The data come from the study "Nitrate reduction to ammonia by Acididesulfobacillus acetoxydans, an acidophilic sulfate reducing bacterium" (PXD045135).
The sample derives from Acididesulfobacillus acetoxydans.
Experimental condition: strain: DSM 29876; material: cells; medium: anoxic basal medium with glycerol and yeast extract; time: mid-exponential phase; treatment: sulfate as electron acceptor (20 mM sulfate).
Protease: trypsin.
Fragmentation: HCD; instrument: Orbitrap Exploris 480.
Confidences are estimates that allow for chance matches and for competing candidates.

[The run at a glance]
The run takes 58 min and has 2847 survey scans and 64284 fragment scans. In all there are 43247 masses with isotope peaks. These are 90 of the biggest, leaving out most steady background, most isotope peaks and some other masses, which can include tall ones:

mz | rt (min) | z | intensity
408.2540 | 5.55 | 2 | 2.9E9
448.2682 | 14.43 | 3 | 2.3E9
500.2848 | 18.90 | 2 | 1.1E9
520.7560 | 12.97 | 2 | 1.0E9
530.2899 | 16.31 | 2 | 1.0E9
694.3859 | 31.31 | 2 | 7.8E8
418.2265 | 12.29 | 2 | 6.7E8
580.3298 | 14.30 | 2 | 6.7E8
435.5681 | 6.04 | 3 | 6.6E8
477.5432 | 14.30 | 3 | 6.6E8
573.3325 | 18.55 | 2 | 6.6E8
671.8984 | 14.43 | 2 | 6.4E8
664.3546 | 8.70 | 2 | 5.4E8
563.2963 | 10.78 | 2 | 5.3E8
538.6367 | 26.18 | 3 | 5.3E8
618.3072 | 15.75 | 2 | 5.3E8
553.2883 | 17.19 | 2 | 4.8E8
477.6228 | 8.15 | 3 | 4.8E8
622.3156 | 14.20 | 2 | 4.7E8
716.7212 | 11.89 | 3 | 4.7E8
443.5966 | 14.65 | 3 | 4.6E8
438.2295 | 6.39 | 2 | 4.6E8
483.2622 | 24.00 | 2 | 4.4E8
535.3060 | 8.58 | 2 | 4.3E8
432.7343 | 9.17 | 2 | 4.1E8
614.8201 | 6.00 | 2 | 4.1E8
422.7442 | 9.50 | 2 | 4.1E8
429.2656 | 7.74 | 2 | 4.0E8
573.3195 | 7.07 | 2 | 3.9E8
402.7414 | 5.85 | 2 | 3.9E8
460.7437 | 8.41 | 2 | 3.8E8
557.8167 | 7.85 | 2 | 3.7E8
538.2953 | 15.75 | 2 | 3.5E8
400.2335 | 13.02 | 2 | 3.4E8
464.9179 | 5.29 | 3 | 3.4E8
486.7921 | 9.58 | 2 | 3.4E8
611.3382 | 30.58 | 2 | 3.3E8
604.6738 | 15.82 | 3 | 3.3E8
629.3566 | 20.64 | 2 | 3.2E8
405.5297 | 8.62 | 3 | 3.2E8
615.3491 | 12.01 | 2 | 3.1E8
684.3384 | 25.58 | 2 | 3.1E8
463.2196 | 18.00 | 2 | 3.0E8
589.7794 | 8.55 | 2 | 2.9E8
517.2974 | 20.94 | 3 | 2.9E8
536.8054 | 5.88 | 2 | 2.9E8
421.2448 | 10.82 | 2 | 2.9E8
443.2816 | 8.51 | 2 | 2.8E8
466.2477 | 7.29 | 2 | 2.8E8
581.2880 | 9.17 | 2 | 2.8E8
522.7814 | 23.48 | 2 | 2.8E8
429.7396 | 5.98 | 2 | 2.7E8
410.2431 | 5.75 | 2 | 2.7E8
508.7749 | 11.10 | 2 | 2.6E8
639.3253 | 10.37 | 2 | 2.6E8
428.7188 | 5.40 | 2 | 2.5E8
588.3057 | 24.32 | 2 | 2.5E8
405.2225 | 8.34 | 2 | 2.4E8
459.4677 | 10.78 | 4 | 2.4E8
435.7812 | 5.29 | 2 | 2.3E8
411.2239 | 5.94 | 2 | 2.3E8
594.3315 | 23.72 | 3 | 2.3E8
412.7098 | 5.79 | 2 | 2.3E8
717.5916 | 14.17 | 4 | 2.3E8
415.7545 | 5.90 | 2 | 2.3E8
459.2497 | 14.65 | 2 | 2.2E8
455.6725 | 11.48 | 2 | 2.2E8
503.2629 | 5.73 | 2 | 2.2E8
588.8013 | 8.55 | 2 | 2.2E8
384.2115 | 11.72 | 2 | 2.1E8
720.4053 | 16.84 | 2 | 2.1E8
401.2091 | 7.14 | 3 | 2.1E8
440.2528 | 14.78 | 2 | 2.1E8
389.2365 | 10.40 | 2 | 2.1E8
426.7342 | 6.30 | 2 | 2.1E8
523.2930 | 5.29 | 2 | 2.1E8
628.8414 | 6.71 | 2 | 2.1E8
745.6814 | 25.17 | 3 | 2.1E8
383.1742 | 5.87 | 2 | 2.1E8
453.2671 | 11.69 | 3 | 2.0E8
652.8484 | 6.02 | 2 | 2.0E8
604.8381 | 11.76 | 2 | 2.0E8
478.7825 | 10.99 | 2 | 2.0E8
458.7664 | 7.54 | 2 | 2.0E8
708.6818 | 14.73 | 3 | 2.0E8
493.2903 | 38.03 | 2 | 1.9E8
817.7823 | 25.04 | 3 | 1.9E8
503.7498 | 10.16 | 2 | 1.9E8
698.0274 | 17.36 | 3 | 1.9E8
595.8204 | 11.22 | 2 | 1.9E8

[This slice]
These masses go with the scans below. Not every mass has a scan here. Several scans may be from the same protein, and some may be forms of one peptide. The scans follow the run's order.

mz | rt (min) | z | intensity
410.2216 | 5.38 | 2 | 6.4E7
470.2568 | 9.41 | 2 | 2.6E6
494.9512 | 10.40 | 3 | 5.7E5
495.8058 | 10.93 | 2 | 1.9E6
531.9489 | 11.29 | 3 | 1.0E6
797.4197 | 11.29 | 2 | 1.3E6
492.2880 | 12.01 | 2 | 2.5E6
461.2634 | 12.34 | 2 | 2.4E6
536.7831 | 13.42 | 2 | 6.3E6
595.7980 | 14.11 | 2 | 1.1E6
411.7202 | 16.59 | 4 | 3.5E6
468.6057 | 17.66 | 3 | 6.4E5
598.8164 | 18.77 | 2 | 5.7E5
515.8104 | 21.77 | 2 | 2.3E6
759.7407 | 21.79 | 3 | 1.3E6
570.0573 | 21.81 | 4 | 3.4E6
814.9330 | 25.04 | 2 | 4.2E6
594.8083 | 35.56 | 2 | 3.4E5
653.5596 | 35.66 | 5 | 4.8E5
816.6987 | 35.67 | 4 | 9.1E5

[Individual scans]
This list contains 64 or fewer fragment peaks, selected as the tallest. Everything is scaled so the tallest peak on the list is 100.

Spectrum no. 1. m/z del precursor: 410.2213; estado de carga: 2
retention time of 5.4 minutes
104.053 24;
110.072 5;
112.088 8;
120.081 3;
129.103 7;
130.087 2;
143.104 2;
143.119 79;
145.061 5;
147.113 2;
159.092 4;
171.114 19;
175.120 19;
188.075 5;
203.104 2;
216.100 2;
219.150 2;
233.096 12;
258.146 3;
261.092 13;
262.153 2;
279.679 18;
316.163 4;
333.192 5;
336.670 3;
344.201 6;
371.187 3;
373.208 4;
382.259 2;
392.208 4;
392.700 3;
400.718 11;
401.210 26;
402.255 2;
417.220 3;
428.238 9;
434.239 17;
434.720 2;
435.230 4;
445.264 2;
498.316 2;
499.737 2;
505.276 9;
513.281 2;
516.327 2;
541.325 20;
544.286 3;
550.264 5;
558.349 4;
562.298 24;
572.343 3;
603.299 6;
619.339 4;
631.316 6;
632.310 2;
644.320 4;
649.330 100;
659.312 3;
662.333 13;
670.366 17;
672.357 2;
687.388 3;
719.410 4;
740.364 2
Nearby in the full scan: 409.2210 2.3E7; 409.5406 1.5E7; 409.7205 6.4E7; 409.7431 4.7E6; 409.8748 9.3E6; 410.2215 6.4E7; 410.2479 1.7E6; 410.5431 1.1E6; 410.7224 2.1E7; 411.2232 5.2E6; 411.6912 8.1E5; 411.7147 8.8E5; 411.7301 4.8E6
Best match: GISGATASR - 0.99
Protein: Uncharacterized ACR, COG1993 (DEACI_2098, A0A8S0WYD9)
Annotated peaks:
104.053 24 <?>;
110.072 5 <?>;
112.088 8 <R-NH3 immonium>;
120.081 3 <?>;
129.103 7 <?>;
130.087 2 <?>;
143.104 2 <?>;
143.119 79 <a2>;
145.061 5 <int(SG)>;
147.113 2 <?>;
159.092 4 <?>;
171.114 19 <b2>;
175.120 19 <y1>;
188.075 5 <?>;
203.104 2 <?>;
216.100 2 <int(SGA)>;
219.150 2 <?>;
233.096 12 <?>;
258.146 3 <b3>;
261.092 13 <?>;
262.153 2 <y2>;
279.679 18 <?>;
316.163 4 <y3-NH3>;
333.192 5 <y3>;
336.670 3 <?>;
344.201 6 <?>;
371.187 3 <?>;
373.208 4 <?>;
382.259 2 <?>;
392.208 4 <?>;
392.700 3 <?>;
400.718 11 <?>;
401.210 26 <?>;
402.255 2 <?>;
417.220 3 <?>;
428.238 9 <?>;
434.239 17 <y4>;
434.720 2 <?>;
435.230 4 <?>;
445.264 2 <?>;
498.316 2 <?>;
499.737 2 <?>;
505.276 9 <y5>;
513.281 2 <?>;
516.327 2 <?>;
541.325 20 <?>;
544.286 3 <y6-H2O>;
550.264 5 <?>;
558.349 4 <?>;
562.298 24 <y6>;
572.343 3 <?>;
603.299 6 <?>;
619.339 4 <?>;
631.316 6 <y7-H2O>;
632.310 2 <?>;
644.320 4 <?>;
649.330 100 <y7>;
659.312 3 <?>;
662.333 13 <?>;
670.366 17 <?>;
672.357 2 <?>;
687.388 3 <?>;
719.410 4 <?>;
740.364 2 <?>

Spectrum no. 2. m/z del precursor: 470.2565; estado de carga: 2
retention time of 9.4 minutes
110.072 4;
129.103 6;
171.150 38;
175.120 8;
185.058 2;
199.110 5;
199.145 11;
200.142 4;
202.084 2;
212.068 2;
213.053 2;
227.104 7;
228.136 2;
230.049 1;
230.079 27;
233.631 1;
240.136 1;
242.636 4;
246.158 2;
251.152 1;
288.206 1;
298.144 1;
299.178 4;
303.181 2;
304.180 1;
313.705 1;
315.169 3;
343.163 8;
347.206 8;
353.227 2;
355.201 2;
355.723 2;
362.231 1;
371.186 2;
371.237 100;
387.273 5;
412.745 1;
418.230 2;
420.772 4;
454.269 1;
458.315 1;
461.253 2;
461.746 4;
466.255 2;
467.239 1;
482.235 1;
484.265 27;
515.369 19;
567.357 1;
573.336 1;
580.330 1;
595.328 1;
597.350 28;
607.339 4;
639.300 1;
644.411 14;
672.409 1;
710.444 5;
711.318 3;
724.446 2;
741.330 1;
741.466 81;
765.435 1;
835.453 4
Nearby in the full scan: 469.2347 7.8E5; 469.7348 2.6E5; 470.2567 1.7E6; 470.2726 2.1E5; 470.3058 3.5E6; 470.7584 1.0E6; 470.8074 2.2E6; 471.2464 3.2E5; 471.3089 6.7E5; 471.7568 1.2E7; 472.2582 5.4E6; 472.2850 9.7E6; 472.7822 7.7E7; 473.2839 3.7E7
Best match: DNILHTAR - 0.99
Protein: Uncharacterized ACR, COG1993 (DEACI_2098, A0A8S0WYD9)
Annotated peaks:
110.072 4 <H immonium>;
129.103 6 <?>;
171.150 38 <?>;
175.120 8 <y1>;
185.058 2 <?>;
199.110 5 <?>;
199.145 11 <?>;
200.142 4 <?>;
202.084 2 <a2>;
212.068 2 <b2-H2O>;
213.053 2 <b2-NH3>;
227.104 7 <?>;
228.136 2 <?>;
230.049 1 <?>;
230.079 27 <b2>;
233.631 1 <y4-H2O^2>;
240.136 1 <?>;
242.636 4 <y4^2>;
246.158 2 <y2>;
251.152 1 <?>;
288.206 1 <?>;
298.144 1 <?>;
299.178 4 <y5^2>;
303.181 2 <?>;
304.180 1 <?>;
313.705 1 <?>;
315.169 3 <a3>;
343.163 8 <b3>;
347.206 8 <y3>;
353.227 2 <?>;
355.201 2 <?>;
355.723 2 <y6^2>;
362.231 1 <?>;
371.186 2 <?>;
371.237 100 <?>;
387.273 5 <?>;
412.745 1 <y7^2>;
418.230 2 <?>;
420.772 4 <?>;
454.269 1 <?>;
458.315 1 <?>;
461.253 2 <precursor-H2O^2>;
461.746 4 <precursor-NH3^2>;
466.255 2 <y4-H2O>;
467.239 1 <y4-NH3>;
482.235 1 <?>;
484.265 27 <y4>;
515.369 19 <?>;
567.357 1 <?>;
573.336 1 <?>;
580.330 1 <y5-NH3>;
595.328 1 <?>;
597.350 28 <y5>;
607.339 4 <?>;
639.300 1 <?>;
644.411 14 <?>;
672.409 1 <?>;
710.444 5 <?>;
711.318 3 <?>;
724.446 2 <?>;
741.330 1 <?>;
741.466 81 <?>;
765.435 1 <?>;
835.453 4 <?>
Likely co-fragmented peptide: VVPEKVLR (2+, m/z 470.31): 199.145 [b2]; 288.206 [y2]; 387.273 [y3]; 515.369 [y4]; 644.411 [y5]; 741.466 [y6]

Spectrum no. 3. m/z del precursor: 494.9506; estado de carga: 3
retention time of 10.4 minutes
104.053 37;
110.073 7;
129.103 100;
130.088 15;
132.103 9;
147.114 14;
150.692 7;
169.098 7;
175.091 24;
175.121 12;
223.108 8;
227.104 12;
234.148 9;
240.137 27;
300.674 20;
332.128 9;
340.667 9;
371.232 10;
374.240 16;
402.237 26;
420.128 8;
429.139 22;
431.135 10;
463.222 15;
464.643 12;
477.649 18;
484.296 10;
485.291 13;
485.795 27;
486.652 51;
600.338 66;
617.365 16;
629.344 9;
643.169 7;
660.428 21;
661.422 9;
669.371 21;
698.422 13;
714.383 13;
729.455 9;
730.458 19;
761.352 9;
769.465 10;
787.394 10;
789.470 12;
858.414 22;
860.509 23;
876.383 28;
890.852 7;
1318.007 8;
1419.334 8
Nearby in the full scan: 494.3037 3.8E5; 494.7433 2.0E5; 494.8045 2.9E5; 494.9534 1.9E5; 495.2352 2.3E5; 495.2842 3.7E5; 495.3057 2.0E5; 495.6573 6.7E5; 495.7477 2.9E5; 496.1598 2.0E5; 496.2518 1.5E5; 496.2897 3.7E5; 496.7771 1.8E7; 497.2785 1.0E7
Best match: LTKGLGAGANPEVGAK - 0.90
Protein: Cell division protein FtsZ (ftsZ, A0A8S0WHS3)
Annotated peaks:
104.053 37 <?>;
110.073 7 <?>;
129.103 100 <y1-H2O>;
130.088 15 <y1-NH3>;
132.103 9 <?>;
147.114 14 <y1>;
150.692 7 <?>;
169.098 7 <?>;
175.091 24 <?>;
175.121 12 <?>;
223.108 8 <?>;
227.104 12 <?>;
234.148 9 <?>;
240.137 27 <?>;
300.674 20 <y6^2>;
332.128 9 <?>;
340.667 9 <?>;
371.232 10 <?>;
374.240 16 <y4>;
402.237 26 <?>;
420.128 8 <?>;
429.139 22 <?>;
431.135 10 <?>;
463.222 15 <?>;
464.643 12 <?>;
477.649 18 <?>;
484.296 10 <?>;
485.291 13 <?>;
485.795 27 <?>;
486.652 51 <?>;
600.338 66 <y6>;
617.365 16 <?>;
629.344 9 <?>;
643.169 7 <?>;
660.428 21 <?>;
661.422 9 <?>;
669.371 21 <?>;
698.422 13 <b8>;
714.383 13 <y7>;
729.455 9 <?>;
730.458 19 <?>;
761.352 9 <?>;
769.465 10 <b9>;
787.394 10 <?>;
789.470 12 <?>;
858.414 22 <?>;
860.509 23 <?>;
876.383 28 <?>;
890.852 7 <?>;
1318.007 8 <?>;
1419.334 8 <?>

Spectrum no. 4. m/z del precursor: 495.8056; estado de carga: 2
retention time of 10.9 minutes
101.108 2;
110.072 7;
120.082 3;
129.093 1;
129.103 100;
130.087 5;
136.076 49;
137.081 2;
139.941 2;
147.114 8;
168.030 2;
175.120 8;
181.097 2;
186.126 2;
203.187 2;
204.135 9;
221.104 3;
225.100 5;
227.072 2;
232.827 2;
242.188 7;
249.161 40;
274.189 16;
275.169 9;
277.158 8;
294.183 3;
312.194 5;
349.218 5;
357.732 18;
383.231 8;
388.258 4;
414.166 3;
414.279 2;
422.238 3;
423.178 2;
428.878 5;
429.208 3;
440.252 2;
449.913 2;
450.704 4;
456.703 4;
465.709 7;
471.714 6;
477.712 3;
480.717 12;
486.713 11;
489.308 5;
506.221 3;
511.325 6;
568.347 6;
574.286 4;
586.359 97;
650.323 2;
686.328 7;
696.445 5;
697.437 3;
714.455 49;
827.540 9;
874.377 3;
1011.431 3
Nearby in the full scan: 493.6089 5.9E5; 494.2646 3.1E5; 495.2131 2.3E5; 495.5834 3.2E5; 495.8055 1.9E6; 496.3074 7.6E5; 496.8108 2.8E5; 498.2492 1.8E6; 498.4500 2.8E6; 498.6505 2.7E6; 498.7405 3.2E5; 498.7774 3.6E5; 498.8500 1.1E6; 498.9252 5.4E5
Best match: YLKPTLAGK - 0.99
Protein: Acyl-CoA dehydrogenase (DEACI_0560, A0A8S0W842)
Annotated peaks:
101.108 2 <K immonium>;
110.072 7 <?>;
120.082 3 <?>;
129.093 1 <?>;
129.103 100 <y1-H2O>;
130.087 5 <y1-NH3>;
136.076 49 <Y immonium>;
137.081 2 <Y immonium 13C>;
139.941 2 <?>;
147.114 8 <y1>;
168.030 2 <?>;
175.120 8 <?>;
181.097 2 <?>;
186.126 2 <y2-H2O>;
203.187 2 <?>;
204.135 9 <y2>;
221.104 3 <?>;
225.100 5 <?>;
227.072 2 <?>;
232.827 2 <?>;
242.188 7 <int(LK)>;
249.161 40 <a2>;
274.189 16 <?>;
275.169 9 <?>;
277.158 8 <b2>;
294.183 3 <int(PTL-H2O)>;
312.194 5 <int(PTL)>;
349.218 5 <y7-NH3^2>;
357.732 18 <y7^2>;
383.231 8 <int(PTLA)>;
388.258 4 <y4>;
414.166 3 <?>;
414.279 2 <?>;
422.238 3 <?>;
423.178 2 <?>;
428.878 5 <?>;
429.208 3 <?>;
440.252 2 <int(PTLAG)>;
449.913 2 <?>;
450.704 4 <?>;
456.703 4 <?>;
465.709 7 <?>;
471.714 6 <?>;
477.712 3 <?>;
480.717 12 <?>;
486.713 11 <?>;
489.308 5 <y5>;
506.221 3 <?>;
511.325 6 <?>;
568.347 6 <y6-H2O>;
574.286 4 <?>;
586.359 97 <y6>;
650.323 2 <?>;
686.328 7 <?>;
696.445 5 <y7-H2O>;
697.437 3 <?>;
714.455 49 <y7>;
827.540 9 <y8>;
874.377 3 <?>;
1011.431 3 <?>

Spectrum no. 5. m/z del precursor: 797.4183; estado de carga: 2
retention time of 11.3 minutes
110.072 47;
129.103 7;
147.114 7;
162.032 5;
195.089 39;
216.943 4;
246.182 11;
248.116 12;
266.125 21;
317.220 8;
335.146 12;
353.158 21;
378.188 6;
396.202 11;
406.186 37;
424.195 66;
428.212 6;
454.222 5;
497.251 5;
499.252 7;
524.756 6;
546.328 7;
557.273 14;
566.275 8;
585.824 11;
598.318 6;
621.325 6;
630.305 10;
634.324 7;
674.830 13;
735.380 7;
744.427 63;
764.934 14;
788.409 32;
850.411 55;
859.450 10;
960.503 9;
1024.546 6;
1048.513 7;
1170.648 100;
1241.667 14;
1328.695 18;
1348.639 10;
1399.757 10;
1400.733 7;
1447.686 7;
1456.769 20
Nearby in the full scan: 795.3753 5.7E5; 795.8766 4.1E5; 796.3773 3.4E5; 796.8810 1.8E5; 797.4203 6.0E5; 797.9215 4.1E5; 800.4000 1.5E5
Best match: HGASAPLTDPTTQAVK - 0.99
Protein: HI0933 protein (DEACI_2484, A0A8S0W406)
Annotated peaks:
110.072 47 <H immonium>;
129.103 7 <y1-H2O>;
147.114 7 <y1>;
162.032 5 <?>;
195.089 39 <b2>;
216.943 4 <?>;
246.182 11 <y2>;
248.116 12 <b3-H2O>;
266.125 21 <b3>;
317.220 8 <y3>;
335.146 12 <b4-H2O>;
353.158 21 <b4>;
378.188 6 <?>;
396.202 11 <a5>;
406.186 37 <b5-H2O>;
424.195 66 <b5>;
428.212 6 <?>;
454.222 5 <?>;
497.251 5 <?>;
499.252 7 <int(PTTQA)>;
524.756 6 <b11^2>;
546.328 7 <y5>;
557.273 14 <?>;
566.275 8 <b12-H2O^2>;
585.824 11 <y11^2>;
598.318 6 <int(PTTQAV)>;
621.325 6 <?>;
630.305 10 <b13-H2O^2>;
634.324 7 <b7>;
674.830 13 <b14^2>;
735.380 7 <b8>;
744.427 63 <y7>;
764.934 14 <?>;
788.409 32 <precursor-H2O^2>;
850.411 55 <b9>;
859.450 10 <y8>;
960.503 9 <y9>;
1024.546 6 <?>;
1048.513 7 <b11>;
1170.648 100 <y11>;
1241.667 14 <y12>;
1328.695 18 <y13>;
1348.639 10 <b14>;
1399.757 10 <y14>;
1400.733 7 <?>;
1447.686 7 <?>;
1456.769 20 <y15>

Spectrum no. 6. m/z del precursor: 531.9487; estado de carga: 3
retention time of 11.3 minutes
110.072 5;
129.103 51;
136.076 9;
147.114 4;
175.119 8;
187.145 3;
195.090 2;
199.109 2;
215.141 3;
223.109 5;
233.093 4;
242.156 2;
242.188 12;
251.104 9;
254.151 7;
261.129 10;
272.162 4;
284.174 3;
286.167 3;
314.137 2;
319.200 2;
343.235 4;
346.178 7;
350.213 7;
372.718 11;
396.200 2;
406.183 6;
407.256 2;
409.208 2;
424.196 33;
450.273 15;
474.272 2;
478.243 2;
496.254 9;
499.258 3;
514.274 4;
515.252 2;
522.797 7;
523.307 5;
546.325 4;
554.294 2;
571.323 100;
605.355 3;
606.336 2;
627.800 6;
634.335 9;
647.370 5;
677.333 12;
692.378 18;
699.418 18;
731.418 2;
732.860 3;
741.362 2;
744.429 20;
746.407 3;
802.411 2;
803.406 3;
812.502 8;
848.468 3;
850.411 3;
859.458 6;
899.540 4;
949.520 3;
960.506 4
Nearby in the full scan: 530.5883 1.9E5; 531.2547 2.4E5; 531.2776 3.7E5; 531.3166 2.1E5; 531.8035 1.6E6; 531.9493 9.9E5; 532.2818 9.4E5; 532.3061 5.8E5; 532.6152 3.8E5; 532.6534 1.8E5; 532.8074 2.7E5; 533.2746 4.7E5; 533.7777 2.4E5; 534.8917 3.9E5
The same neutral mass as scan 5, at another charge and at about the same time. The peaks in common include scan 5's b5, b7, b9, y1, y5, y7, y8 and y9.
Best match: HGASAPLTDPTTQAVK - 0.99
Protein: HI0933 protein (DEACI_2484, A0A8S0W406)
Annotated peaks:
110.072 5 <H immonium>;
129.103 51 <y1-H2O>;
136.076 9 <?>;
147.114 4 <y1>;
175.119 8 <?>;
187.145 3 <?>;
195.090 2 <b2>;
199.109 2 <?>;
215.141 3 <?>;
223.109 5 <?>;
233.093 4 <?>;
242.156 2 <?>;
242.188 12 <?>;
251.104 9 <?>;
254.151 7 <?>;
261.129 10 <b6^2>;
272.162 4 <?>;
284.174 3 <?>;
286.167 3 <?>;
314.137 2 <int(TDP)>;
319.200 2 <?>;
343.235 4 <?>;
346.178 7 <?>;
350.213 7 <?>;
372.718 11 <y7^2>;
396.200 2 <a5>;
406.183 6 <b5-H2O>;
407.256 2 <?>;
409.208 2 <?>;
424.196 33 <b5>;
450.273 15 <?>;
474.272 2 <?>;
478.243 2 <?>;
496.254 9 <?>;
499.258 3 <?>;
514.274 4 <?>;
515.252 2 <?>;
522.797 7 <?>;
523.307 5 <?>;
546.325 4 <y5>;
554.294 2 <?>;
571.323 100 <?>;
605.355 3 <?>;
606.336 2 <a7>;
627.800 6 <?>;
634.335 9 <b7>;
647.370 5 <y6>;
677.333 12 <?>;
692.378 18 <?>;
699.418 18 <?>;
731.418 2 <?>;
732.860 3 <?>;
741.362 2 <?>;
744.429 20 <y7>;
746.407 3 <?>;
802.411 2 <?>;
803.406 3 <?>;
812.502 8 <?>;
848.468 3 <?>;
850.411 3 <b9>;
859.458 6 <y8>;
899.540 4 <?>;
949.520 3 <?>;
960.506 4 <y9>
Likely co-fragmented peptide: YSLKPVAER (2+, m/z 531.80): 175.119 [y1]; 251.104 [b2]; 474.272 [y4]; 571.323 [y5]; 699.418 [y6]; 812.502 [y7]; 899.540 [y8]

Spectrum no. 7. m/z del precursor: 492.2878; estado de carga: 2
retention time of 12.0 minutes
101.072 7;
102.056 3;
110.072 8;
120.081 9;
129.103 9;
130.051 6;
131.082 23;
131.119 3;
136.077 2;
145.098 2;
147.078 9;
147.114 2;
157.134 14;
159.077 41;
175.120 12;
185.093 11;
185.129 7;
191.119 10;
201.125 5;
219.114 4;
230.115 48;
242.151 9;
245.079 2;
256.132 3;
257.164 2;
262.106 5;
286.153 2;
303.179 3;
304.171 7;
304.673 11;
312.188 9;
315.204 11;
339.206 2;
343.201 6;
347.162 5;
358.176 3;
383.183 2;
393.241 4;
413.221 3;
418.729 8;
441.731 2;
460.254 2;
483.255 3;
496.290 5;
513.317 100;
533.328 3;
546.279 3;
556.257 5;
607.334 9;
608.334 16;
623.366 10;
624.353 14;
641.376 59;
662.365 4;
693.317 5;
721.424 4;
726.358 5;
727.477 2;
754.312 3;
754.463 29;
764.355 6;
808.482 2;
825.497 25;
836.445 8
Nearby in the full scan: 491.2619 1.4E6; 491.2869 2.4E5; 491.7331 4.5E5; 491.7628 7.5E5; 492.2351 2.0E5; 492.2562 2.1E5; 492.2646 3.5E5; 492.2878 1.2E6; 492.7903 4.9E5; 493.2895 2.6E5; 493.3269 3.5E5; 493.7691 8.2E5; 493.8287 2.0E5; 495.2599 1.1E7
Best match: SAAIQPLQR - 0.99
Protein: Ribosomal RNA small subunit methyltransferase J (DEACI_2607, A0A8S0XC32)
Annotated peaks:
101.072 7 <Q immonium>;
102.056 3 <?>;
110.072 8 <?>;
120.081 9 <?>;
129.103 9 <?>;
130.051 6 <?>;
131.082 23 <a2>;
131.119 3 <?>;
136.077 2 <?>;
145.098 2 <?>;
147.078 9 <?>;
147.114 2 <?>;
157.134 14 <int(AI-CO)>;
159.077 41 <b2>;
175.120 12 <y1>;
185.093 11 <?>;
185.129 7 <int(AI)>;
191.119 10 <?>;
201.125 5 <?>;
219.114 4 <?>;
230.115 48 <b3>;
242.151 9 <int(IQ)>;
245.079 2 <?>;
256.132 3 <?>;
257.164 2 <y4^2>;
262.106 5 <?>;
286.153 2 <y2-NH3>;
303.179 3 <y2>;
304.171 7 <?>;
304.673 11 <?>;
312.188 9 <?>;
315.204 11 <a4>;
339.206 2 <int(IQP)>;
343.201 6 <b4>;
347.162 5 <?>;
358.176 3 <?>;
383.183 2 <?>;
393.241 4 <?>;
413.221 3 <?>;
418.729 8 <?>;
441.731 2 <?>;
460.254 2 <?>;
483.255 3 <?>;
496.290 5 <y4-NH3>;
513.317 100 <y4>;
533.328 3 <?>;
546.279 3 <?>;
556.257 5 <?>;
607.334 9 <?>;
608.334 16 <?>;
623.366 10 <?>;
624.353 14 <y5-NH3>;
641.376 59 <y5>;
662.365 4 <?>;
693.317 5 <?>;
721.424 4 <?>;
726.358 5 <?>;
727.477 2 <?>;
754.312 3 <?>;
754.463 29 <y6>;
764.355 6 <?>;
808.482 2 <?>;
825.497 25 <y7>;
836.445 8 <?>

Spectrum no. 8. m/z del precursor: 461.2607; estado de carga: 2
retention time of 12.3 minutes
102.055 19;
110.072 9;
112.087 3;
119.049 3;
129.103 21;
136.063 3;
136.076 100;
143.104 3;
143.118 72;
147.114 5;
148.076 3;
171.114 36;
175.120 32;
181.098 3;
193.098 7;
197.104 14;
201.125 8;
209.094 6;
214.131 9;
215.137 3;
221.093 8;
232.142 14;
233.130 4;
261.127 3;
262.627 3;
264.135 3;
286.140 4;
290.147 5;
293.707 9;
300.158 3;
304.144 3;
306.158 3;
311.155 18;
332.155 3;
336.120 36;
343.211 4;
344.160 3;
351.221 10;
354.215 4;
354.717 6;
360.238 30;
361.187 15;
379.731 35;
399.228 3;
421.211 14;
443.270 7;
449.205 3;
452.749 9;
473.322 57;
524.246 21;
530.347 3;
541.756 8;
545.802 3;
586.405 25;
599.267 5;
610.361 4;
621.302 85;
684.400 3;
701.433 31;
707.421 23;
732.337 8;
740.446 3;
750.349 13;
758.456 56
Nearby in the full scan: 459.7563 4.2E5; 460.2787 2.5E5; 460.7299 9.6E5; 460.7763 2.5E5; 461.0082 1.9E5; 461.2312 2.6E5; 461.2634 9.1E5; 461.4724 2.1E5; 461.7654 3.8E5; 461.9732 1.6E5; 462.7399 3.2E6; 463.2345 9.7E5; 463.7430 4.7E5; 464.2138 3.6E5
Best match: YGDILKGR - 0.90
Protein: HI0933 protein (DEACI_2484, A0A8S0W406)
Annotated peaks:
102.055 19 <?>;
110.072 9 <?>;
112.087 3 <R-NH3 immonium>;
119.049 3 <?>;
129.103 21 <?>;
136.063 3 <?>;
136.076 100 <Y immonium>;
143.104 3 <?>;
143.118 72 <?>;
147.114 5 <?>;
148.076 3 <?>;
171.114 36 <?>;
175.120 32 <y1>;
181.098 3 <?>;
193.098 7 <a2>;
197.104 14 <?>;
201.125 8 <?>;
209.094 6 <?>;
214.131 9 <y2-H2O>;
215.137 3 <?>;
221.093 8 <b2>;
232.142 14 <y2>;
233.130 4 <?>;
261.127 3 <?>;
262.627 3 <?>;
264.135 3 <?>;
286.140 4 <int(GDI)>;
290.147 5 <?>;
293.707 9 <y5^2>;
300.158 3 <?>;
304.144 3 <?>;
306.158 3 <?>;
311.155 18 <?>;
332.155 3 <?>;
336.120 36 <b3>;
343.211 4 <y3-NH3>;
344.160 3 <?>;
351.221 10 <y6^2>;
354.215 4 <?>;
354.717 6 <?>;
360.238 30 <y3>;
361.187 15 <?>;
379.731 35 <y7^2>;
399.228 3 <int(GDIL)>;
421.211 14 <a4>;
443.270 7 <?>;
449.205 3 <b4>;
452.749 9 <precursor-NH3^2>;
473.322 57 <y4>;
524.246 21 <?>;
530.347 3 <?>;
541.756 8 <?>;
545.802 3 <?>;
586.405 25 <y5>;
599.267 5 <?>;
610.361 4 <?>;
621.302 85 <?>;
684.400 3 <?>;
701.433 31 <y6>;
707.421 23 <?>;
732.337 8 <?>;
740.446 3 <y7-H2O>;
750.349 13 <?>;
758.456 56 <y7>
Likely co-fragmented peptide: GLEPYADR (2+, m/z 460.73): 171.114 [b2]; 290.147 [y2]; 300.158 [b3]; 361.187 [y3]; 524.246 [y4]; 621.302 [y5]; 750.349 [y6]

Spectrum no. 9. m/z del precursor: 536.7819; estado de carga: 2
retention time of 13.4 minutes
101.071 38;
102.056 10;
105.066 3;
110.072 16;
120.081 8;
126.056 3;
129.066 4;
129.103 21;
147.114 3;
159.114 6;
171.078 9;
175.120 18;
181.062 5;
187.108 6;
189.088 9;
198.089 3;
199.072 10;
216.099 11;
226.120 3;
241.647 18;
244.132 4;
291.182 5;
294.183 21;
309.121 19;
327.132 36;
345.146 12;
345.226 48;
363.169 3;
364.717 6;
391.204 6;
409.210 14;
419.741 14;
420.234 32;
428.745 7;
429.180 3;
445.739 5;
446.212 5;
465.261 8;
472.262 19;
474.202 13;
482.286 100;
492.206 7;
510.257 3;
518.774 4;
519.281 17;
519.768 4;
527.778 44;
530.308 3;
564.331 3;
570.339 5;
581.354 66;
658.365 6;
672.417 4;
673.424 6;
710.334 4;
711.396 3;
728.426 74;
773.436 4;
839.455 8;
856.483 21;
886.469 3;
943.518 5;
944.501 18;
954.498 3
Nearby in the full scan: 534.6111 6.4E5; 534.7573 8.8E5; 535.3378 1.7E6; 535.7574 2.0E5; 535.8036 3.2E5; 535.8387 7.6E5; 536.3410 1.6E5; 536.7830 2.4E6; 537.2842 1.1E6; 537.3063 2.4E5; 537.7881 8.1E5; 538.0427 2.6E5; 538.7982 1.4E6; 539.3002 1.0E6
Best match: ESQFVHGLR - 0.99
Protein: Acetylglutamate kinase (argB, A0A8S0XVE9)
Annotated peaks:
101.071 38 <Q immonium>;
102.056 10 <a1>;
105.066 3 <?>;
110.072 16 <H immonium>;
120.081 8 <F immonium>;
126.056 3 <?>;
129.066 4 <?>;
129.103 21 <?>;
147.114 3 <?>;
159.114 6 <?>;
171.078 9 <?>;
175.120 18 <y1>;
181.062 5 <?>;
187.108 6 <?>;
189.088 9 <a2>;
198.089 3 <int(SQ-H2O)>;
199.072 10 <b2-H2O>;
216.099 11 <int(SQ)>;
226.120 3 <?>;
241.647 18 <y4^2>;
244.132 4 <?>;
291.182 5 <y5^2>;
294.183 21 <?>;
309.121 19 <?>;
327.132 36 <b3-H2O>;
345.146 12 <b3>;
345.226 48 <y3>;
363.169 3 <int(SQF)>;
364.717 6 <y6^2>;
391.204 6 <?>;
409.210 14 <?>;
419.741 14 <?>;
420.234 32 <y7-NH3^2>;
428.745 7 <y7^2>;
429.180 3 <?>;
445.739 5 <?>;
446.212 5 <?>;
465.261 8 <y4-NH3>;
472.262 19 <y8^2>;
474.202 13 <b4-H2O>;
482.286 100 <y4>;
492.206 7 <b4>;
510.257 3 <?>;
518.774 4 <?>;
519.281 17 <?>;
519.768 4 <?>;
527.778 44 <precursor-H2O^2>;
530.308 3 <?>;
564.331 3 <y5-NH3>;
570.339 5 <?>;
581.354 66 <y5>;
658.365 6 <?>;
672.417 4 <?>;
673.424 6 <?>;
710.334 4 <b6-H2O>;
711.396 3 <y6-NH3>;
728.426 74 <y6>;
773.436 4 <?>;
839.455 8 <y7-NH3>;
856.483 21 <y7>;
886.469 3 <?>;
943.518 5 <y8>;
944.501 18 <?>;
954.498 3 <?>

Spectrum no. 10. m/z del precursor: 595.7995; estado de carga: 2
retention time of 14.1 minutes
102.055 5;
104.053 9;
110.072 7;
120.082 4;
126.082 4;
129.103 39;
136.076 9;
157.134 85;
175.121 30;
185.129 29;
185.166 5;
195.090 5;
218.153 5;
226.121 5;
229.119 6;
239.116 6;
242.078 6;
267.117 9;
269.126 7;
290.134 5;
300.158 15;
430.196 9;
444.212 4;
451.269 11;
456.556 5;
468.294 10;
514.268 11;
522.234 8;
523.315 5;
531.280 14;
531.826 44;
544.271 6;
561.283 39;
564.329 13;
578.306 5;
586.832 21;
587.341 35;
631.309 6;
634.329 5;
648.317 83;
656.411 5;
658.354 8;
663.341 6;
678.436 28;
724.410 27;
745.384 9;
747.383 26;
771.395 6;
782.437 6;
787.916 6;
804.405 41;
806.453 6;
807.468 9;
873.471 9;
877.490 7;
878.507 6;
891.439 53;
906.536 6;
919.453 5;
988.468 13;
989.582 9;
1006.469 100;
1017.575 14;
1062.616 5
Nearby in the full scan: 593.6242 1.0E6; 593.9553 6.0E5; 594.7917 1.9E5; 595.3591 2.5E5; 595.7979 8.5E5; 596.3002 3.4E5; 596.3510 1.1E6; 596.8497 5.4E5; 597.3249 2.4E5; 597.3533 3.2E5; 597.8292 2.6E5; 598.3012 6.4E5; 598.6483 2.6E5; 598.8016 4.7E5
Best match: AIDSGVSPSMAR - 0.99
Protein: Acyl-CoA dehydrogenase (DEACI_0560, A0A8S0W842)
Annotated peaks:
102.055 5 <?>;
104.053 9 <M immonium>;
110.072 7 <?>;
120.082 4 <?>;
126.082 4 <?>;
129.103 39 <?>;
136.076 9 <?>;
157.134 85 <a2>;
175.121 30 <y1>;
185.129 29 <b2>;
185.166 5 <?>;
195.090 5 <?>;
218.153 5 <?>;
226.121 5 <?>;
229.119 6 <int(ID)>;
239.116 6 <?>;
242.078 6 <?>;
267.117 9 <?>;
269.126 7 <?>;
290.134 5 <?>;
300.158 15 <b3>;
430.196 9 <?>;
444.212 4 <b5>;
451.269 11 <?>;
456.556 5 <?>;
468.294 10 <?>;
514.268 11 <?>;
522.234 8 <?>;
523.315 5 <?>;
531.280 14 <?>;
531.826 44 <?>;
544.271 6 <?>;
561.283 39 <y5>;
564.329 13 <?>;
578.306 5 <?>;
586.832 21 <?>;
587.341 35 <?>;
631.309 6 <?>;
634.329 5 <?>;
648.317 83 <y6>;
656.411 5 <?>;
658.354 8 <?>;
663.341 6 <?>;
678.436 28 <?>;
724.410 27 <?>;
745.384 9 <?>;
747.383 26 <y7>;
771.395 6 <?>;
782.437 6 <?>;
787.916 6 <?>;
804.405 41 <y8>;
806.453 6 <?>;
807.468 9 <?>;
873.471 9 <?>;
877.490 7 <?>;
878.507 6 <?>;
891.439 53 <y9>;
906.536 6 <?>;
919.453 5 <?>;
988.468 13 <y10-H2O>;
989.582 9 <?>;
1006.469 100 <y10>;
1017.575 14 <?>;
1062.616 5 <?>
Likely co-fragmented peptide: ERVEPLPPVR (2+, m/z 596.35): 468.294 [y4]; 514.268 [b4]; 678.436 [y6]; 1017.575 [b9]

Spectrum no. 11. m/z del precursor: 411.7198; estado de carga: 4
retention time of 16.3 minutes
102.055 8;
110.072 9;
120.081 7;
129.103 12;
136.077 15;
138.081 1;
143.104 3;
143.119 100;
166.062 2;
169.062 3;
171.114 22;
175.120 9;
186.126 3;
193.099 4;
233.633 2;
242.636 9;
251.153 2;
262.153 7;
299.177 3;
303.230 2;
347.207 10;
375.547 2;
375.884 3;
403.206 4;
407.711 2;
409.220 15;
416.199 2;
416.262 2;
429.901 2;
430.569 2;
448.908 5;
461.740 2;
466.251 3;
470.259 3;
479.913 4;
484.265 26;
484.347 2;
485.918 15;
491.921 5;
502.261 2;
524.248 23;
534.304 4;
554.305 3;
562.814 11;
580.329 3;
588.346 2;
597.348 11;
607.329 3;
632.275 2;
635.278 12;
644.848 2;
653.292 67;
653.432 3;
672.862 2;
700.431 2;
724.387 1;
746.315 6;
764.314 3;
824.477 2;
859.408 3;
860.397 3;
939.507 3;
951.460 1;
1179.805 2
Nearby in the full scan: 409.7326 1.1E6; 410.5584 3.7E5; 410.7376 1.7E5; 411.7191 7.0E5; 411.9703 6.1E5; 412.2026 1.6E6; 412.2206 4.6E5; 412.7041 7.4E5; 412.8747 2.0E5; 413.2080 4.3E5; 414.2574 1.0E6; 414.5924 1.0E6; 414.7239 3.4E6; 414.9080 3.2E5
Compared with scan 2, this peptide measures about 704.35 Da heavier. Shared peaks include that scan's y1, y3, y4, y4^2, y5 and y5^2.
Best match: GIEGYGKDNILHTAR - 0.99
Protein: Uncharacterized ACR, COG1993 (DEACI_2098, A0A8S0WYD9)
Annotated peaks:
102.055 8 <E immonium>;
110.072 9 <H immonium>;
120.081 7 <?>;
129.103 12 <?>;
136.077 15 <Y immonium>;
138.081 1 <?>;
143.104 3 <?>;
143.119 100 <a2>;
166.062 2 <?>;
169.062 3 <?>;
171.114 22 <b2>;
175.120 9 <y1>;
186.126 3 <int(GK)>;
193.099 4 <?>;
233.633 2 <y4-H2O^2>;
242.636 9 <y4^2>;
251.153 2 <int(LH)>;
262.153 7 <?>;
299.177 3 <y5^2>;
303.230 2 <?>;
347.207 10 <y3>;
375.547 2 <y10^3>;
375.884 3 <?>;
403.206 4 <?>;
407.711 2 <?>;
409.220 15 <?>;
416.199 2 <?>;
416.262 2 <?>;
429.901 2 <y11^3>;
430.569 2 <?>;
448.908 5 <y12^3>;
461.740 2 <y8-NH3^2>;
466.251 3 <y4-H2O>;
470.259 3 <y8^2>;
479.913 4 <?>;
484.265 26 <y4>;
484.347 2 <?>;
485.918 15 <?>;
491.921 5 <y13^3>;
502.261 2 <?>;
524.248 23 <?>;
534.304 4 <y9^2>;
554.305 3 <y10-NH3^2>;
562.814 11 <y10^2>;
580.329 3 <y5-NH3>;
588.346 2 <?>;
597.348 11 <y5>;
607.329 3 <?>;
632.275 2 <?>;
635.278 12 <?>;
644.848 2 <?>;
653.292 67 <?>;
653.432 3 <?>;
672.862 2 <y12^2>;
700.431 2 <?>;
724.387 1 <?>;
746.315 6 <?>;
764.314 3 <?>;
824.477 2 <y7>;
859.408 3 <?>;
860.397 3 <?>;
939.507 3 <y8>;
951.460 1 <?>;
1179.805 2 <?>

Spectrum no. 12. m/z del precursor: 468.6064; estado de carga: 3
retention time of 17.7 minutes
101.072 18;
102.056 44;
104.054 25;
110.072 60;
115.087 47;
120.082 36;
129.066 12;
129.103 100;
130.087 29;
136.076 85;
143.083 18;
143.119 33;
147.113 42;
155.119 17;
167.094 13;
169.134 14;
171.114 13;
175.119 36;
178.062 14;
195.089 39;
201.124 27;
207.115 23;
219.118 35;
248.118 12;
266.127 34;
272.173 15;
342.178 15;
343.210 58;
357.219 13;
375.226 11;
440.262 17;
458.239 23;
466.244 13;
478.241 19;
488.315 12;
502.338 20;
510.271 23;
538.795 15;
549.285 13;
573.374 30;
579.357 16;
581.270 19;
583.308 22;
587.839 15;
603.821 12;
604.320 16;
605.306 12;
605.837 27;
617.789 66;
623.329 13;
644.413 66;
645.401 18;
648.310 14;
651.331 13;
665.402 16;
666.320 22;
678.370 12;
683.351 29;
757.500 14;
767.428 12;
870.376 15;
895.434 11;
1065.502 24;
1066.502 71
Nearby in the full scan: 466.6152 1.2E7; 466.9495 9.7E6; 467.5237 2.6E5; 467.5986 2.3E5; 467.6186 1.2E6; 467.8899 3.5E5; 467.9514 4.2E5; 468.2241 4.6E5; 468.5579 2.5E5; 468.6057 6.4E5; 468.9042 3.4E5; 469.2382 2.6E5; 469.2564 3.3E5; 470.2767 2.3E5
Best match: M[Oxidation]VGITEIAAQKVK - 0.99
Protein: FeS cluster biogenesis (DEACI_1807, A0A8S0WN96)
Annotated peaks:
101.072 18 <Q immonium>;
102.056 44 <E immonium>;
104.054 25 <M immonium>;
110.072 60 <?>;
115.087 47 <?>;
120.082 36 <?>;
129.066 12 <?>;
129.103 100 <y1-H2O>;
130.087 29 <y1-NH3>;
136.076 85 <?>;
143.083 18 <?>;
143.119 33 <?>;
147.113 42 <y1>;
155.119 17 <?>;
167.094 13 <?>;
169.134 14 <?>;
171.114 13 <?>;
175.119 36 <?>;
178.062 14 <?>;
195.089 39 <?>;
201.124 27 <?>;
207.115 23 <?>;
219.118 35 <a2>;
248.118 12 <?>;
266.127 34 <?>;
272.173 15 <?>;
342.178 15 <?>;
343.210 58 <?>;
357.219 13 <?>;
375.226 11 <?>;
440.262 17 <?>;
458.239 23 <?>;
466.244 13 <?>;
478.241 19 <?>;
488.315 12 <?>;
502.338 20 <y4>;
510.271 23 <?>;
538.795 15 <?>;
549.285 13 <?>;
573.374 30 <y5>;
579.357 16 <y11^2>;
581.270 19 <?>;
583.308 22 <?>;
587.839 15 <?>;
603.821 12 <?>;
604.320 16 <?>;
605.306 12 <?>;
605.837 27 <?>;
617.789 66 <?>;
623.329 13 <?>;
644.413 66 <y6>;
645.401 18 <?>;
648.310 14 <?>;
651.331 13 <?>;
665.402 16 <?>;
666.320 22 <?>;
678.370 12 <?>;
683.351 29 <?>;
757.500 14 <y7>;
767.428 12 <?>;
870.376 15 <?>;
895.434 11 <?>;
1065.502 24 <?>;
1066.502 71 <?>
Likely co-fragmented peptide: AYKFPDPQDPAR (3+, m/z 468.91): 175.119 [y1]; 343.210 [y3]; 458.239 [y4]; 510.271 [b4]; 683.351 [y6]; 895.434 [y8]

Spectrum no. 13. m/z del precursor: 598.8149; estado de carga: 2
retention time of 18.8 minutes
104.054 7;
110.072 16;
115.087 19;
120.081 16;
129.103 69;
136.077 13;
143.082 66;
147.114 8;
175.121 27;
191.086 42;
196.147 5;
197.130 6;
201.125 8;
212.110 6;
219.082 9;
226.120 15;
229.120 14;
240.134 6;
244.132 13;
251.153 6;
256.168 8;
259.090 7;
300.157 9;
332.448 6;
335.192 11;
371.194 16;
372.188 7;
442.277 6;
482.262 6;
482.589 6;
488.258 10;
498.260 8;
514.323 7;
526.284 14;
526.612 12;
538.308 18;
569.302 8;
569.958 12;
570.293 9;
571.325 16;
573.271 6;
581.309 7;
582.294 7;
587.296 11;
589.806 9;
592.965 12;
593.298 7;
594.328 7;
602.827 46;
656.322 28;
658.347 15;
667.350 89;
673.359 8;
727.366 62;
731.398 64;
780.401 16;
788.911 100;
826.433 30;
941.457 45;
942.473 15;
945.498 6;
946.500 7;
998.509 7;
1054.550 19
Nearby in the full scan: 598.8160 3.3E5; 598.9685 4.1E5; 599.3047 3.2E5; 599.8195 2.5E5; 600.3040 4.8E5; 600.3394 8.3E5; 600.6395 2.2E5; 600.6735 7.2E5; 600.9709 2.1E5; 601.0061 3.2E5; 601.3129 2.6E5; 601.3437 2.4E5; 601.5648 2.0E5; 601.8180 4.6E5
Best match: AALDVASAYSTK - 0.99
Protein: Acyl-CoA dehydrogenase (DEACI_0560, A0A8S0W842)
Annotated peaks:
104.054 7 <?>;
110.072 16 <?>;
115.087 19 <a2>;
120.081 16 <?>;
129.103 69 <y1-H2O>;
136.077 13 <Y immonium>;
143.082 66 <b2>;
147.114 8 <y1>;
175.121 27 <?>;
191.086 42 <?>;
196.147 5 <?>;
197.130 6 <?>;
201.125 8 <?>;
212.110 6 <?>;
219.082 9 <?>;
226.120 15 <?>;
229.120 14 <?>;
240.134 6 <?>;
244.132 13 <?>;
251.153 6 <?>;
256.168 8 <b3>;
259.090 7 <?>;
300.157 9 <int(ALD)>;
332.448 6 <?>;
335.192 11 <y3>;
371.194 16 <b4>;
372.188 7 <?>;
442.277 6 <?>;
482.262 6 <?>;
482.589 6 <?>;
488.258 10 <?>;
498.260 8 <y4>;
514.323 7 <?>;
526.284 14 <?>;
526.612 12 <?>;
538.308 18 <?>;
569.302 8 <y5>;
569.958 12 <?>;
570.293 9 <?>;
571.325 16 <?>;
573.271 6 <?>;
581.309 7 <?>;
582.294 7 <?>;
587.296 11 <?>;
589.806 9 <precursor-H2O^2>;
592.965 12 <?>;
593.298 7 <?>;
594.328 7 <?>;
602.827 46 <?>;
656.322 28 <y6>;
658.347 15 <?>;
667.350 89 <?>;
673.359 8 <?>;
727.366 62 <y7>;
731.398 64 <?>;
780.401 16 <?>;
788.911 100 <?>;
826.433 30 <y8>;
941.457 45 <y9>;
942.473 15 <?>;
945.498 6 <?>;
946.500 7 <?>;
998.509 7 <?>;
1054.550 19 <y10>

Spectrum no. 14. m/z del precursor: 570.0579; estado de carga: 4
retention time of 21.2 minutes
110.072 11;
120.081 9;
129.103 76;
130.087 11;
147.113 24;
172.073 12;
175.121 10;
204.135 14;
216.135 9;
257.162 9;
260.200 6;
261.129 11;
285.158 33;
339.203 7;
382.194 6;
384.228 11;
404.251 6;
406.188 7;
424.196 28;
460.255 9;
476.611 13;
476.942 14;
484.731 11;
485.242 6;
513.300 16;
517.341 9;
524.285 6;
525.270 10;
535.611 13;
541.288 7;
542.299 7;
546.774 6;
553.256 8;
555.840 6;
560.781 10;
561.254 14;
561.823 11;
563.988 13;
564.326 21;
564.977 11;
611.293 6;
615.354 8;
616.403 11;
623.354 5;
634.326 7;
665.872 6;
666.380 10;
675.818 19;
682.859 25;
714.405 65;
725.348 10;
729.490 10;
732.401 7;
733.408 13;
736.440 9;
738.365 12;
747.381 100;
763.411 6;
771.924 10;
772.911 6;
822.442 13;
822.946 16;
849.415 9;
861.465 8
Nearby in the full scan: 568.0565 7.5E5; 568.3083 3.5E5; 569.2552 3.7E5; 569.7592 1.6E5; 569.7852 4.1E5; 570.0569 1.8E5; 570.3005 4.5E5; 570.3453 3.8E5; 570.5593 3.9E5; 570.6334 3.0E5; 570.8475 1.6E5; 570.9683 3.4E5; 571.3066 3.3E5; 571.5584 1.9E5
Relative to scan 6, this peptide measures about 683.38 Da heavier. Recurring here: scan 6's b5, b6^2 and b7. Shifted by that mass, divided by the ion's charge: that scan's y7^2 to 714.405 (y12^2 here).
Best match: HGASAPLTDPTTQAVKEIERR - 0.90
Protein: HI0933 protein (DEACI_2484, A0A8S0W406)
Annotated peaks:
110.072 11 <H immonium>;
120.081 9 <?>;
129.103 76 <?>;
130.087 11 <?>;
147.113 24 <?>;
172.073 12 <?>;
175.121 10 <y1>;
204.135 14 <?>;
216.135 9 <?>;
257.162 9 <?>;
260.200 6 <?>;
261.129 11 <b6^2>;
285.158 33 <?>;
339.203 7 <?>;
382.194 6 <?>;
384.228 11 <?>;
404.251 6 <?>;
406.188 7 <b5-H2O>;
424.196 28 <b5>;
460.255 9 <y3>;
476.611 13 <y12^3>;
476.942 14 <y12^3 13C>;
484.731 11 <?>;
485.242 6 <?>;
513.300 16 <?>;
517.341 9 <?>;
524.285 6 <?>;
525.270 10 <?>;
535.611 13 <?>;
541.288 7 <?>;
542.299 7 <?>;
546.774 6 <?>;
553.256 8 <?>;
555.840 6 <?>;
560.781 10 <?>;
561.254 14 <?>;
561.823 11 <?>;
563.988 13 <?>;
564.326 21 <?>;
564.977 11 <?>;
611.293 6 <?>;
615.354 8 <y10^2>;
616.403 11 <?>;
623.354 5 <?>;
634.326 7 <b7>;
665.872 6 <y11^2>;
666.380 10 <?>;
675.818 19 <?>;
682.859 25 <?>;
714.405 65 <y12^2>;
725.348 10 <?>;
729.490 10 <?>;
732.401 7 <?>;
733.408 13 <?>;
736.440 9 <?>;
738.365 12 <?>;
747.381 100 <?>;
763.411 6 <y13-NH3^2>;
771.924 10 <y13^2>;
772.911 6 <?>;
822.442 13 <y14^2>;
822.946 16 <y14^2 13C>;
849.415 9 <?>;
861.465 8 <?>

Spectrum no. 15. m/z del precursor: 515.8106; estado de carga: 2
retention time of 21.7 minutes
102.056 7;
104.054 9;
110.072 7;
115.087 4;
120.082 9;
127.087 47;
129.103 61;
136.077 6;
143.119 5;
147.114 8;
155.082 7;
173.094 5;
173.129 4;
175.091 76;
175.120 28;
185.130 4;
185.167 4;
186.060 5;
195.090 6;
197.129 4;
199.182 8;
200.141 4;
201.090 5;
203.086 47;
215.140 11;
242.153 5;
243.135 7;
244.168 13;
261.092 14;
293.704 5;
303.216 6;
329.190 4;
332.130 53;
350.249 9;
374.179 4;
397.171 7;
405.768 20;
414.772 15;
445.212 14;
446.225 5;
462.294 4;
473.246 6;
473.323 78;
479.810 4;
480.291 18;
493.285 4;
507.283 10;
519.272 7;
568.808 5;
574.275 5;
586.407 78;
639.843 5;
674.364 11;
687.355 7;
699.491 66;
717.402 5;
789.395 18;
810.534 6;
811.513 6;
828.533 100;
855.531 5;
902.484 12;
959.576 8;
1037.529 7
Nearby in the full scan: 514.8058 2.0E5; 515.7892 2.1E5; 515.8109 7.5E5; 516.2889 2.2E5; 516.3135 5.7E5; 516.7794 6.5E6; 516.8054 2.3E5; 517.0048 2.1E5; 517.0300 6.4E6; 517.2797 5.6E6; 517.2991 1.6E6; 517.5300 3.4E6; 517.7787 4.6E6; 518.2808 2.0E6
Best match: AMELLGLKR - 0.99
Protein: Resolvase, N-terminal catalytic domain protein (DEACI_0325, A0A8S0X6E1)
Annotated peaks:
102.056 7 <E immonium>;
104.054 9 <M immonium>;
110.072 7 <?>;
115.087 4 <?>;
120.082 9 <?>;
127.087 47 <?>;
129.103 61 <?>;
136.077 6 <?>;
143.119 5 <?>;
147.114 8 <?>;
155.082 7 <?>;
173.094 5 <?>;
173.129 4 <?>;
175.091 76 <a2>;
175.120 28 <y1>;
185.130 4 <?>;
185.167 4 <?>;
186.060 5 <?>;
195.090 6 <?>;
197.129 4 <?>;
199.182 8 <?>;
200.141 4 <?>;
201.090 5 <?>;
203.086 47 <b2>;
215.140 11 <int(EL-CO)>;
242.153 5 <?>;
243.135 7 <int(EL)>;
244.168 13 <?>;
261.092 14 <int(ME)>;
293.704 5 <y5^2>;
303.216 6 <y2>;
329.190 4 <?>;
332.130 53 <b3>;
350.249 9 <y6^2>;
374.179 4 <int(MEL)>;
397.171 7 <?>;
405.768 20 <y7-H2O^2>;
414.772 15 <y7^2>;
445.212 14 <b4>;
446.225 5 <?>;
462.294 4 <?>;
473.246 6 <?>;
473.323 78 <y4>;
479.810 4 <?>;
480.291 18 <y8^2>;
493.285 4 <?>;
507.283 10 <?>;
519.272 7 <?>;
568.808 5 <?>;
574.275 5 <?>;
586.407 78 <y5>;
639.843 5 <?>;
674.364 11 <?>;
687.355 7 <?>;
699.491 66 <y6>;
717.402 5 <?>;
789.395 18 <?>;
810.534 6 <?>;
811.513 6 <y7-NH3>;
828.533 100 <y7>;
855.531 5 <?>;
902.484 12 <?>;
959.576 8 <y8>;
1037.529 7 <?>

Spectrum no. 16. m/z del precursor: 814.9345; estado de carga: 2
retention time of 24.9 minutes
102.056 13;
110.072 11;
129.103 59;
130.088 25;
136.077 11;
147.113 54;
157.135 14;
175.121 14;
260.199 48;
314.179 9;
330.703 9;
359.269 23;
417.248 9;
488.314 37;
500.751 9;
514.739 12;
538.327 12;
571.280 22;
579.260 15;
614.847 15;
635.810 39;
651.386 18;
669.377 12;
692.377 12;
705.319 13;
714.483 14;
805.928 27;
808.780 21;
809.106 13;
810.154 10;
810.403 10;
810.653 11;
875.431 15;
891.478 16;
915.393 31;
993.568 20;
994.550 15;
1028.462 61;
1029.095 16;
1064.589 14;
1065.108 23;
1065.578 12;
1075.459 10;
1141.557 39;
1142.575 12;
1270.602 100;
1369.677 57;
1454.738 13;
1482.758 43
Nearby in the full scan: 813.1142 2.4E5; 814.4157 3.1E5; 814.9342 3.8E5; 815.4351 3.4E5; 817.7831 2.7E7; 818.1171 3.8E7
Best match: AAEENREDLIEVLK - 0.99
Protein: Cell division protein FtsZ (ftsZ, A0A8S0WHS3)
Annotated peaks:
102.056 13 <E immonium>;
110.072 11 <?>;
129.103 59 <y1-H2O>;
130.088 25 <y1-NH3>;
136.077 11 <?>;
147.113 54 <y1>;
157.135 14 <?>;
175.121 14 <?>;
260.199 48 <y2>;
314.179 9 <?>;
330.703 9 <?>;
359.269 23 <y3>;
417.248 9 <?>;
488.314 37 <y4>;
500.751 9 <?>;
514.739 12 <b9^2>;
538.327 12 <?>;
571.280 22 <b10^2>;
579.260 15 <?>;
614.847 15 <y10^2>;
635.810 39 <b11^2>;
651.386 18 <?>;
669.377 12 <?>;
692.377 12 <?>;
705.319 13 <?>;
714.483 14 <y6>;
805.928 27 <precursor-H2O^2>;
808.780 21 <?>;
809.106 13 <?>;
810.154 10 <?>;
810.403 10 <?>;
810.653 11 <?>;
875.431 15 <?>;
891.478 16 <?>;
915.393 31 <b8>;
993.568 20 <?>;
994.550 15 <?>;
1028.462 61 <b9>;
1029.095 16 <?>;
1064.589 14 <?>;
1065.108 23 <?>;
1065.578 12 <?>;
1075.459 10 <?>;
1141.557 39 <b10>;
1142.575 12 <?>;
1270.602 100 <b11>;
1369.677 57 <b12>;
1454.738 13 <?>;
1482.758 43 <b13>

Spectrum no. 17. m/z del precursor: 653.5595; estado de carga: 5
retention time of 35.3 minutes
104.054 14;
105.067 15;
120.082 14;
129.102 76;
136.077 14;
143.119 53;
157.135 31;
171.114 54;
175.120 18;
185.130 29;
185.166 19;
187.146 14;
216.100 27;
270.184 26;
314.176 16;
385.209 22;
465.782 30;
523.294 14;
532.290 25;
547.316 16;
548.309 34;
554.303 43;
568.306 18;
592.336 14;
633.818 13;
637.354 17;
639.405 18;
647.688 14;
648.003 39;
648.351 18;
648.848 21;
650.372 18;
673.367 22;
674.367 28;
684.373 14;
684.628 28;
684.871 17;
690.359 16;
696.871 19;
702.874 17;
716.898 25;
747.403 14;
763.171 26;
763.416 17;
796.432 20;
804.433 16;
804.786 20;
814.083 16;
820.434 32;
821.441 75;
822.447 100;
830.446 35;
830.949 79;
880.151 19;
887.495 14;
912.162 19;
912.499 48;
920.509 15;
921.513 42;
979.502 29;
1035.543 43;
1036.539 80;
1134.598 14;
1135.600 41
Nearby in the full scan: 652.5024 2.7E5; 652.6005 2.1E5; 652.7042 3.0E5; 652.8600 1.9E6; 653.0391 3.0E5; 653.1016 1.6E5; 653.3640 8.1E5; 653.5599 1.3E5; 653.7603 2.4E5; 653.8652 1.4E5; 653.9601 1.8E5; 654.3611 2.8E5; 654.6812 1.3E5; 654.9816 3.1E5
Best match: SQSVKPPELVIKPVQNDMEVDIPEFLRR - 0.90
Protein: Cell division protein FtsZ (ftsZ, A0A8S0WHS3)
Annotated peaks:
104.054 14 <M immonium>;
105.067 15 <?>;
120.082 14 <F immonium>;
129.102 76 <?>;
136.077 14 <?>;
143.119 53 <?>;
157.135 31 <?>;
171.114 54 <?>;
175.120 18 <y1>;
185.130 29 <?>;
185.166 19 <?>;
187.146 14 <?>;
216.100 27 <b2>;
270.184 26 <?>;
314.176 16 <b6^2>;
385.209 22 <?>;
465.782 30 <y7^2>;
523.294 14 <y8^2>;
532.290 25 <?>;
547.316 16 <?>;
548.309 34 <?>;
554.303 43 <?>;
568.306 18 <?>;
592.336 14 <?>;
633.818 13 <?>;
637.354 17 <y10^2>;
639.405 18 <?>;
647.688 14 <?>;
648.003 39 <?>;
648.351 18 <?>;
648.848 21 <?>;
650.372 18 <?>;
673.367 22 <?>;
674.367 28 <?>;
684.373 14 <?>;
684.628 28 <?>;
684.871 17 <?>;
690.359 16 <?>;
696.871 19 <?>;
702.874 17 <y11^2>;
716.898 25 <?>;
747.403 14 <?>;
763.171 26 <?>;
763.416 17 <?>;
796.432 20 <?>;
804.433 16 <?>;
804.786 20 <?>;
814.083 16 <?>;
820.434 32 <?>;
821.441 75 <?>;
822.447 100 <?>;
830.446 35 <?>;
830.949 79 <?>;
880.151 19 <?>;
887.495 14 <?>;
912.162 19 <y23^3>;
912.499 48 <y23^3 13C>;
920.509 15 <?>;
921.513 42 <b17-H2O^2>;
979.502 29 <y16^2>;
1035.543 43 <?>;
1036.539 80 <?>;
1134.598 14 <?>;
1135.600 41 <?>
Likely co-fragmented peptide: GIVDVFQEAGLR (2+, m/z 652.36): 171.114 [b2]; 270.184 [b3]; 385.209 [b4]; 673.367 [y6]; 820.434 [y7]

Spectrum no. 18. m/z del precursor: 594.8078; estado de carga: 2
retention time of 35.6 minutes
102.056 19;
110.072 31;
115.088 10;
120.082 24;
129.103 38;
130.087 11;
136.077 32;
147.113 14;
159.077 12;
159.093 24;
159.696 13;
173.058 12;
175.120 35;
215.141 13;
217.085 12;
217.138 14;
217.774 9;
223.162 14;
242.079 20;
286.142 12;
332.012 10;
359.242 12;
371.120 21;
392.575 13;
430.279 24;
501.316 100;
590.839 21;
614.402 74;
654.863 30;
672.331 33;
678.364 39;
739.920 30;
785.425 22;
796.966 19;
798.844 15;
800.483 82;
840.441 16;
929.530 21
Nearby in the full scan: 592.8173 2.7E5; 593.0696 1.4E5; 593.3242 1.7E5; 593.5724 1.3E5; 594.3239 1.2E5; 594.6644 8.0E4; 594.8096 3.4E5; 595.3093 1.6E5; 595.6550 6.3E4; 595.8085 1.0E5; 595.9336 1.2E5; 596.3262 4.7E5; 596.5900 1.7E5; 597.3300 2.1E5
Best match: DGSEWLAAALR - 0.99
Protein: HI0933 protein (DEACI_2484, A0A8S0W406)
Annotated peaks:
102.056 19 <E immonium>;
110.072 31 <?>;
115.088 10 <?>;
120.082 24 <?>;
129.103 38 <?>;
130.087 11 <?>;
136.077 32 <?>;
147.113 14 <?>;
159.077 12 <?>;
159.093 24 <W immonium>;
159.696 13 <?>;
173.058 12 <b2>;
175.120 35 <y1>;
215.141 13 <?>;
217.085 12 <int(SE)>;
217.138 14 <?>;
217.774 9 <?>;
223.162 14 <?>;
242.079 20 <b3-H2O>;
286.142 12 <?>;
332.012 10 <?>;
359.242 12 <y3>;
371.120 21 <b4-H2O>;
392.575 13 <?>;
430.279 24 <y4>;
501.316 100 <y5>;
590.839 21 <?>;
614.402 74 <y6>;
654.863 30 <?>;
672.331 33 <?>;
678.364 39 <?>;
739.920 30 <?>;
785.425 22 <?>;
796.966 19 <?>;
798.844 15 <?>;
800.483 82 <y7>;
840.441 16 <?>;
929.530 21 <y8>

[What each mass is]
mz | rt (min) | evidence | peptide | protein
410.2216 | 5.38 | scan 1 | GISGATASR | Uncharacterized ACR, COG1993 (A0A8S0WYD9)
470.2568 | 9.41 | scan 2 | DNILHTAR | Uncharacterized ACR, COG1993 (A0A8S0WYD9)
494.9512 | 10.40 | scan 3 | LTKGLGAGANPEVGAK | ftsZ
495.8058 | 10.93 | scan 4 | YLKPTLAGK | Acyl-CoA dehydrogenase (A0A8S0W842)
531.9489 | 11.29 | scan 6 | HGASAPLTDPTTQAVK | HI0933 protein (A0A8S0W406)
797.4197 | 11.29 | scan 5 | HGASAPLTDPTTQAVK | HI0933 protein (A0A8S0W406)
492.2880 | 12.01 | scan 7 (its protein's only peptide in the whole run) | SAAIQPLQR | Ribosomal RNA small subunit methyltransferase J (A0A8S0XC32) (rests on one peptide)
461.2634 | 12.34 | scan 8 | YGDILKGR | HI0933 protein (A0A8S0W406)
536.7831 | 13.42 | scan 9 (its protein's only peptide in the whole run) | ESQFVHGLR | argB (rests on one peptide)
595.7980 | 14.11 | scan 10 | AIDSGVSPSMAR | Acyl-CoA dehydrogenase (A0A8S0W842)
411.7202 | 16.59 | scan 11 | GIEGYGKDNILHTAR | Uncharacterized ACR, COG1993 (A0A8S0WYD9)
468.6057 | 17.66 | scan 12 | M[Oxidation]VGITEIAAQKVK | FeS cluster biogenesis (A0A8S0WN96)
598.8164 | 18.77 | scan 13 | AALDVASAYSTK | Acyl-CoA dehydrogenase (A0A8S0W842)
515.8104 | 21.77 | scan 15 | AMELLGLKR | Resolvase, N-terminal catalytic domain protein (A0A8S0X6E1)
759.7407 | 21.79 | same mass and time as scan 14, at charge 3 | HGASAPLTDPTTQAVKEIERR | HI0933 protein (A0A8S0W406)
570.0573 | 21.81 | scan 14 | HGASAPLTDPTTQAVKEIERR | HI0933 protein (A0A8S0W406)
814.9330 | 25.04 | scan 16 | AAEENREDLIEVLK | ftsZ
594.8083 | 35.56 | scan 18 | DGSEWLAAALR | HI0933 protein (A0A8S0W406)
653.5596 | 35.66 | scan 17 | SQSVKPPELVIKPVQNDMEVDIPEFLRR | ftsZ
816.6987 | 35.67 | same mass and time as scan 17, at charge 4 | SQSVKPPELVIKPVQNDMEVDIPEFLRR | ftsZ

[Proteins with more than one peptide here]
- Scans 1, 2 and 11: 3 peptides of Uncharacterized ACR, COG1993 (DEACI_2098, A0A8S0WYD9). These scans cover residues 35-58 of its 108 residues.
- Scans 3, 16 and 17: 3 peptides of Cell division protein FtsZ (ftsZ, A0A8S0WHS3). These scans cover residues 65-94 and 320-347 of its 349 residues.
- Scans 4, 10 and 13: 3 peptides of Acyl-CoA dehydrogenase (DEACI_0560, A0A8S0W842). These scans cover residues 112-120, 258-269 and 307-318 of its 412 residues.
- Scans 5, 6, 8, 14 and 18: 4 peptides of HI0933 protein (DEACI_2484, A0A8S0W406). These scans cover residues 120-140, 221-231 and 355-362 of its 479 residues.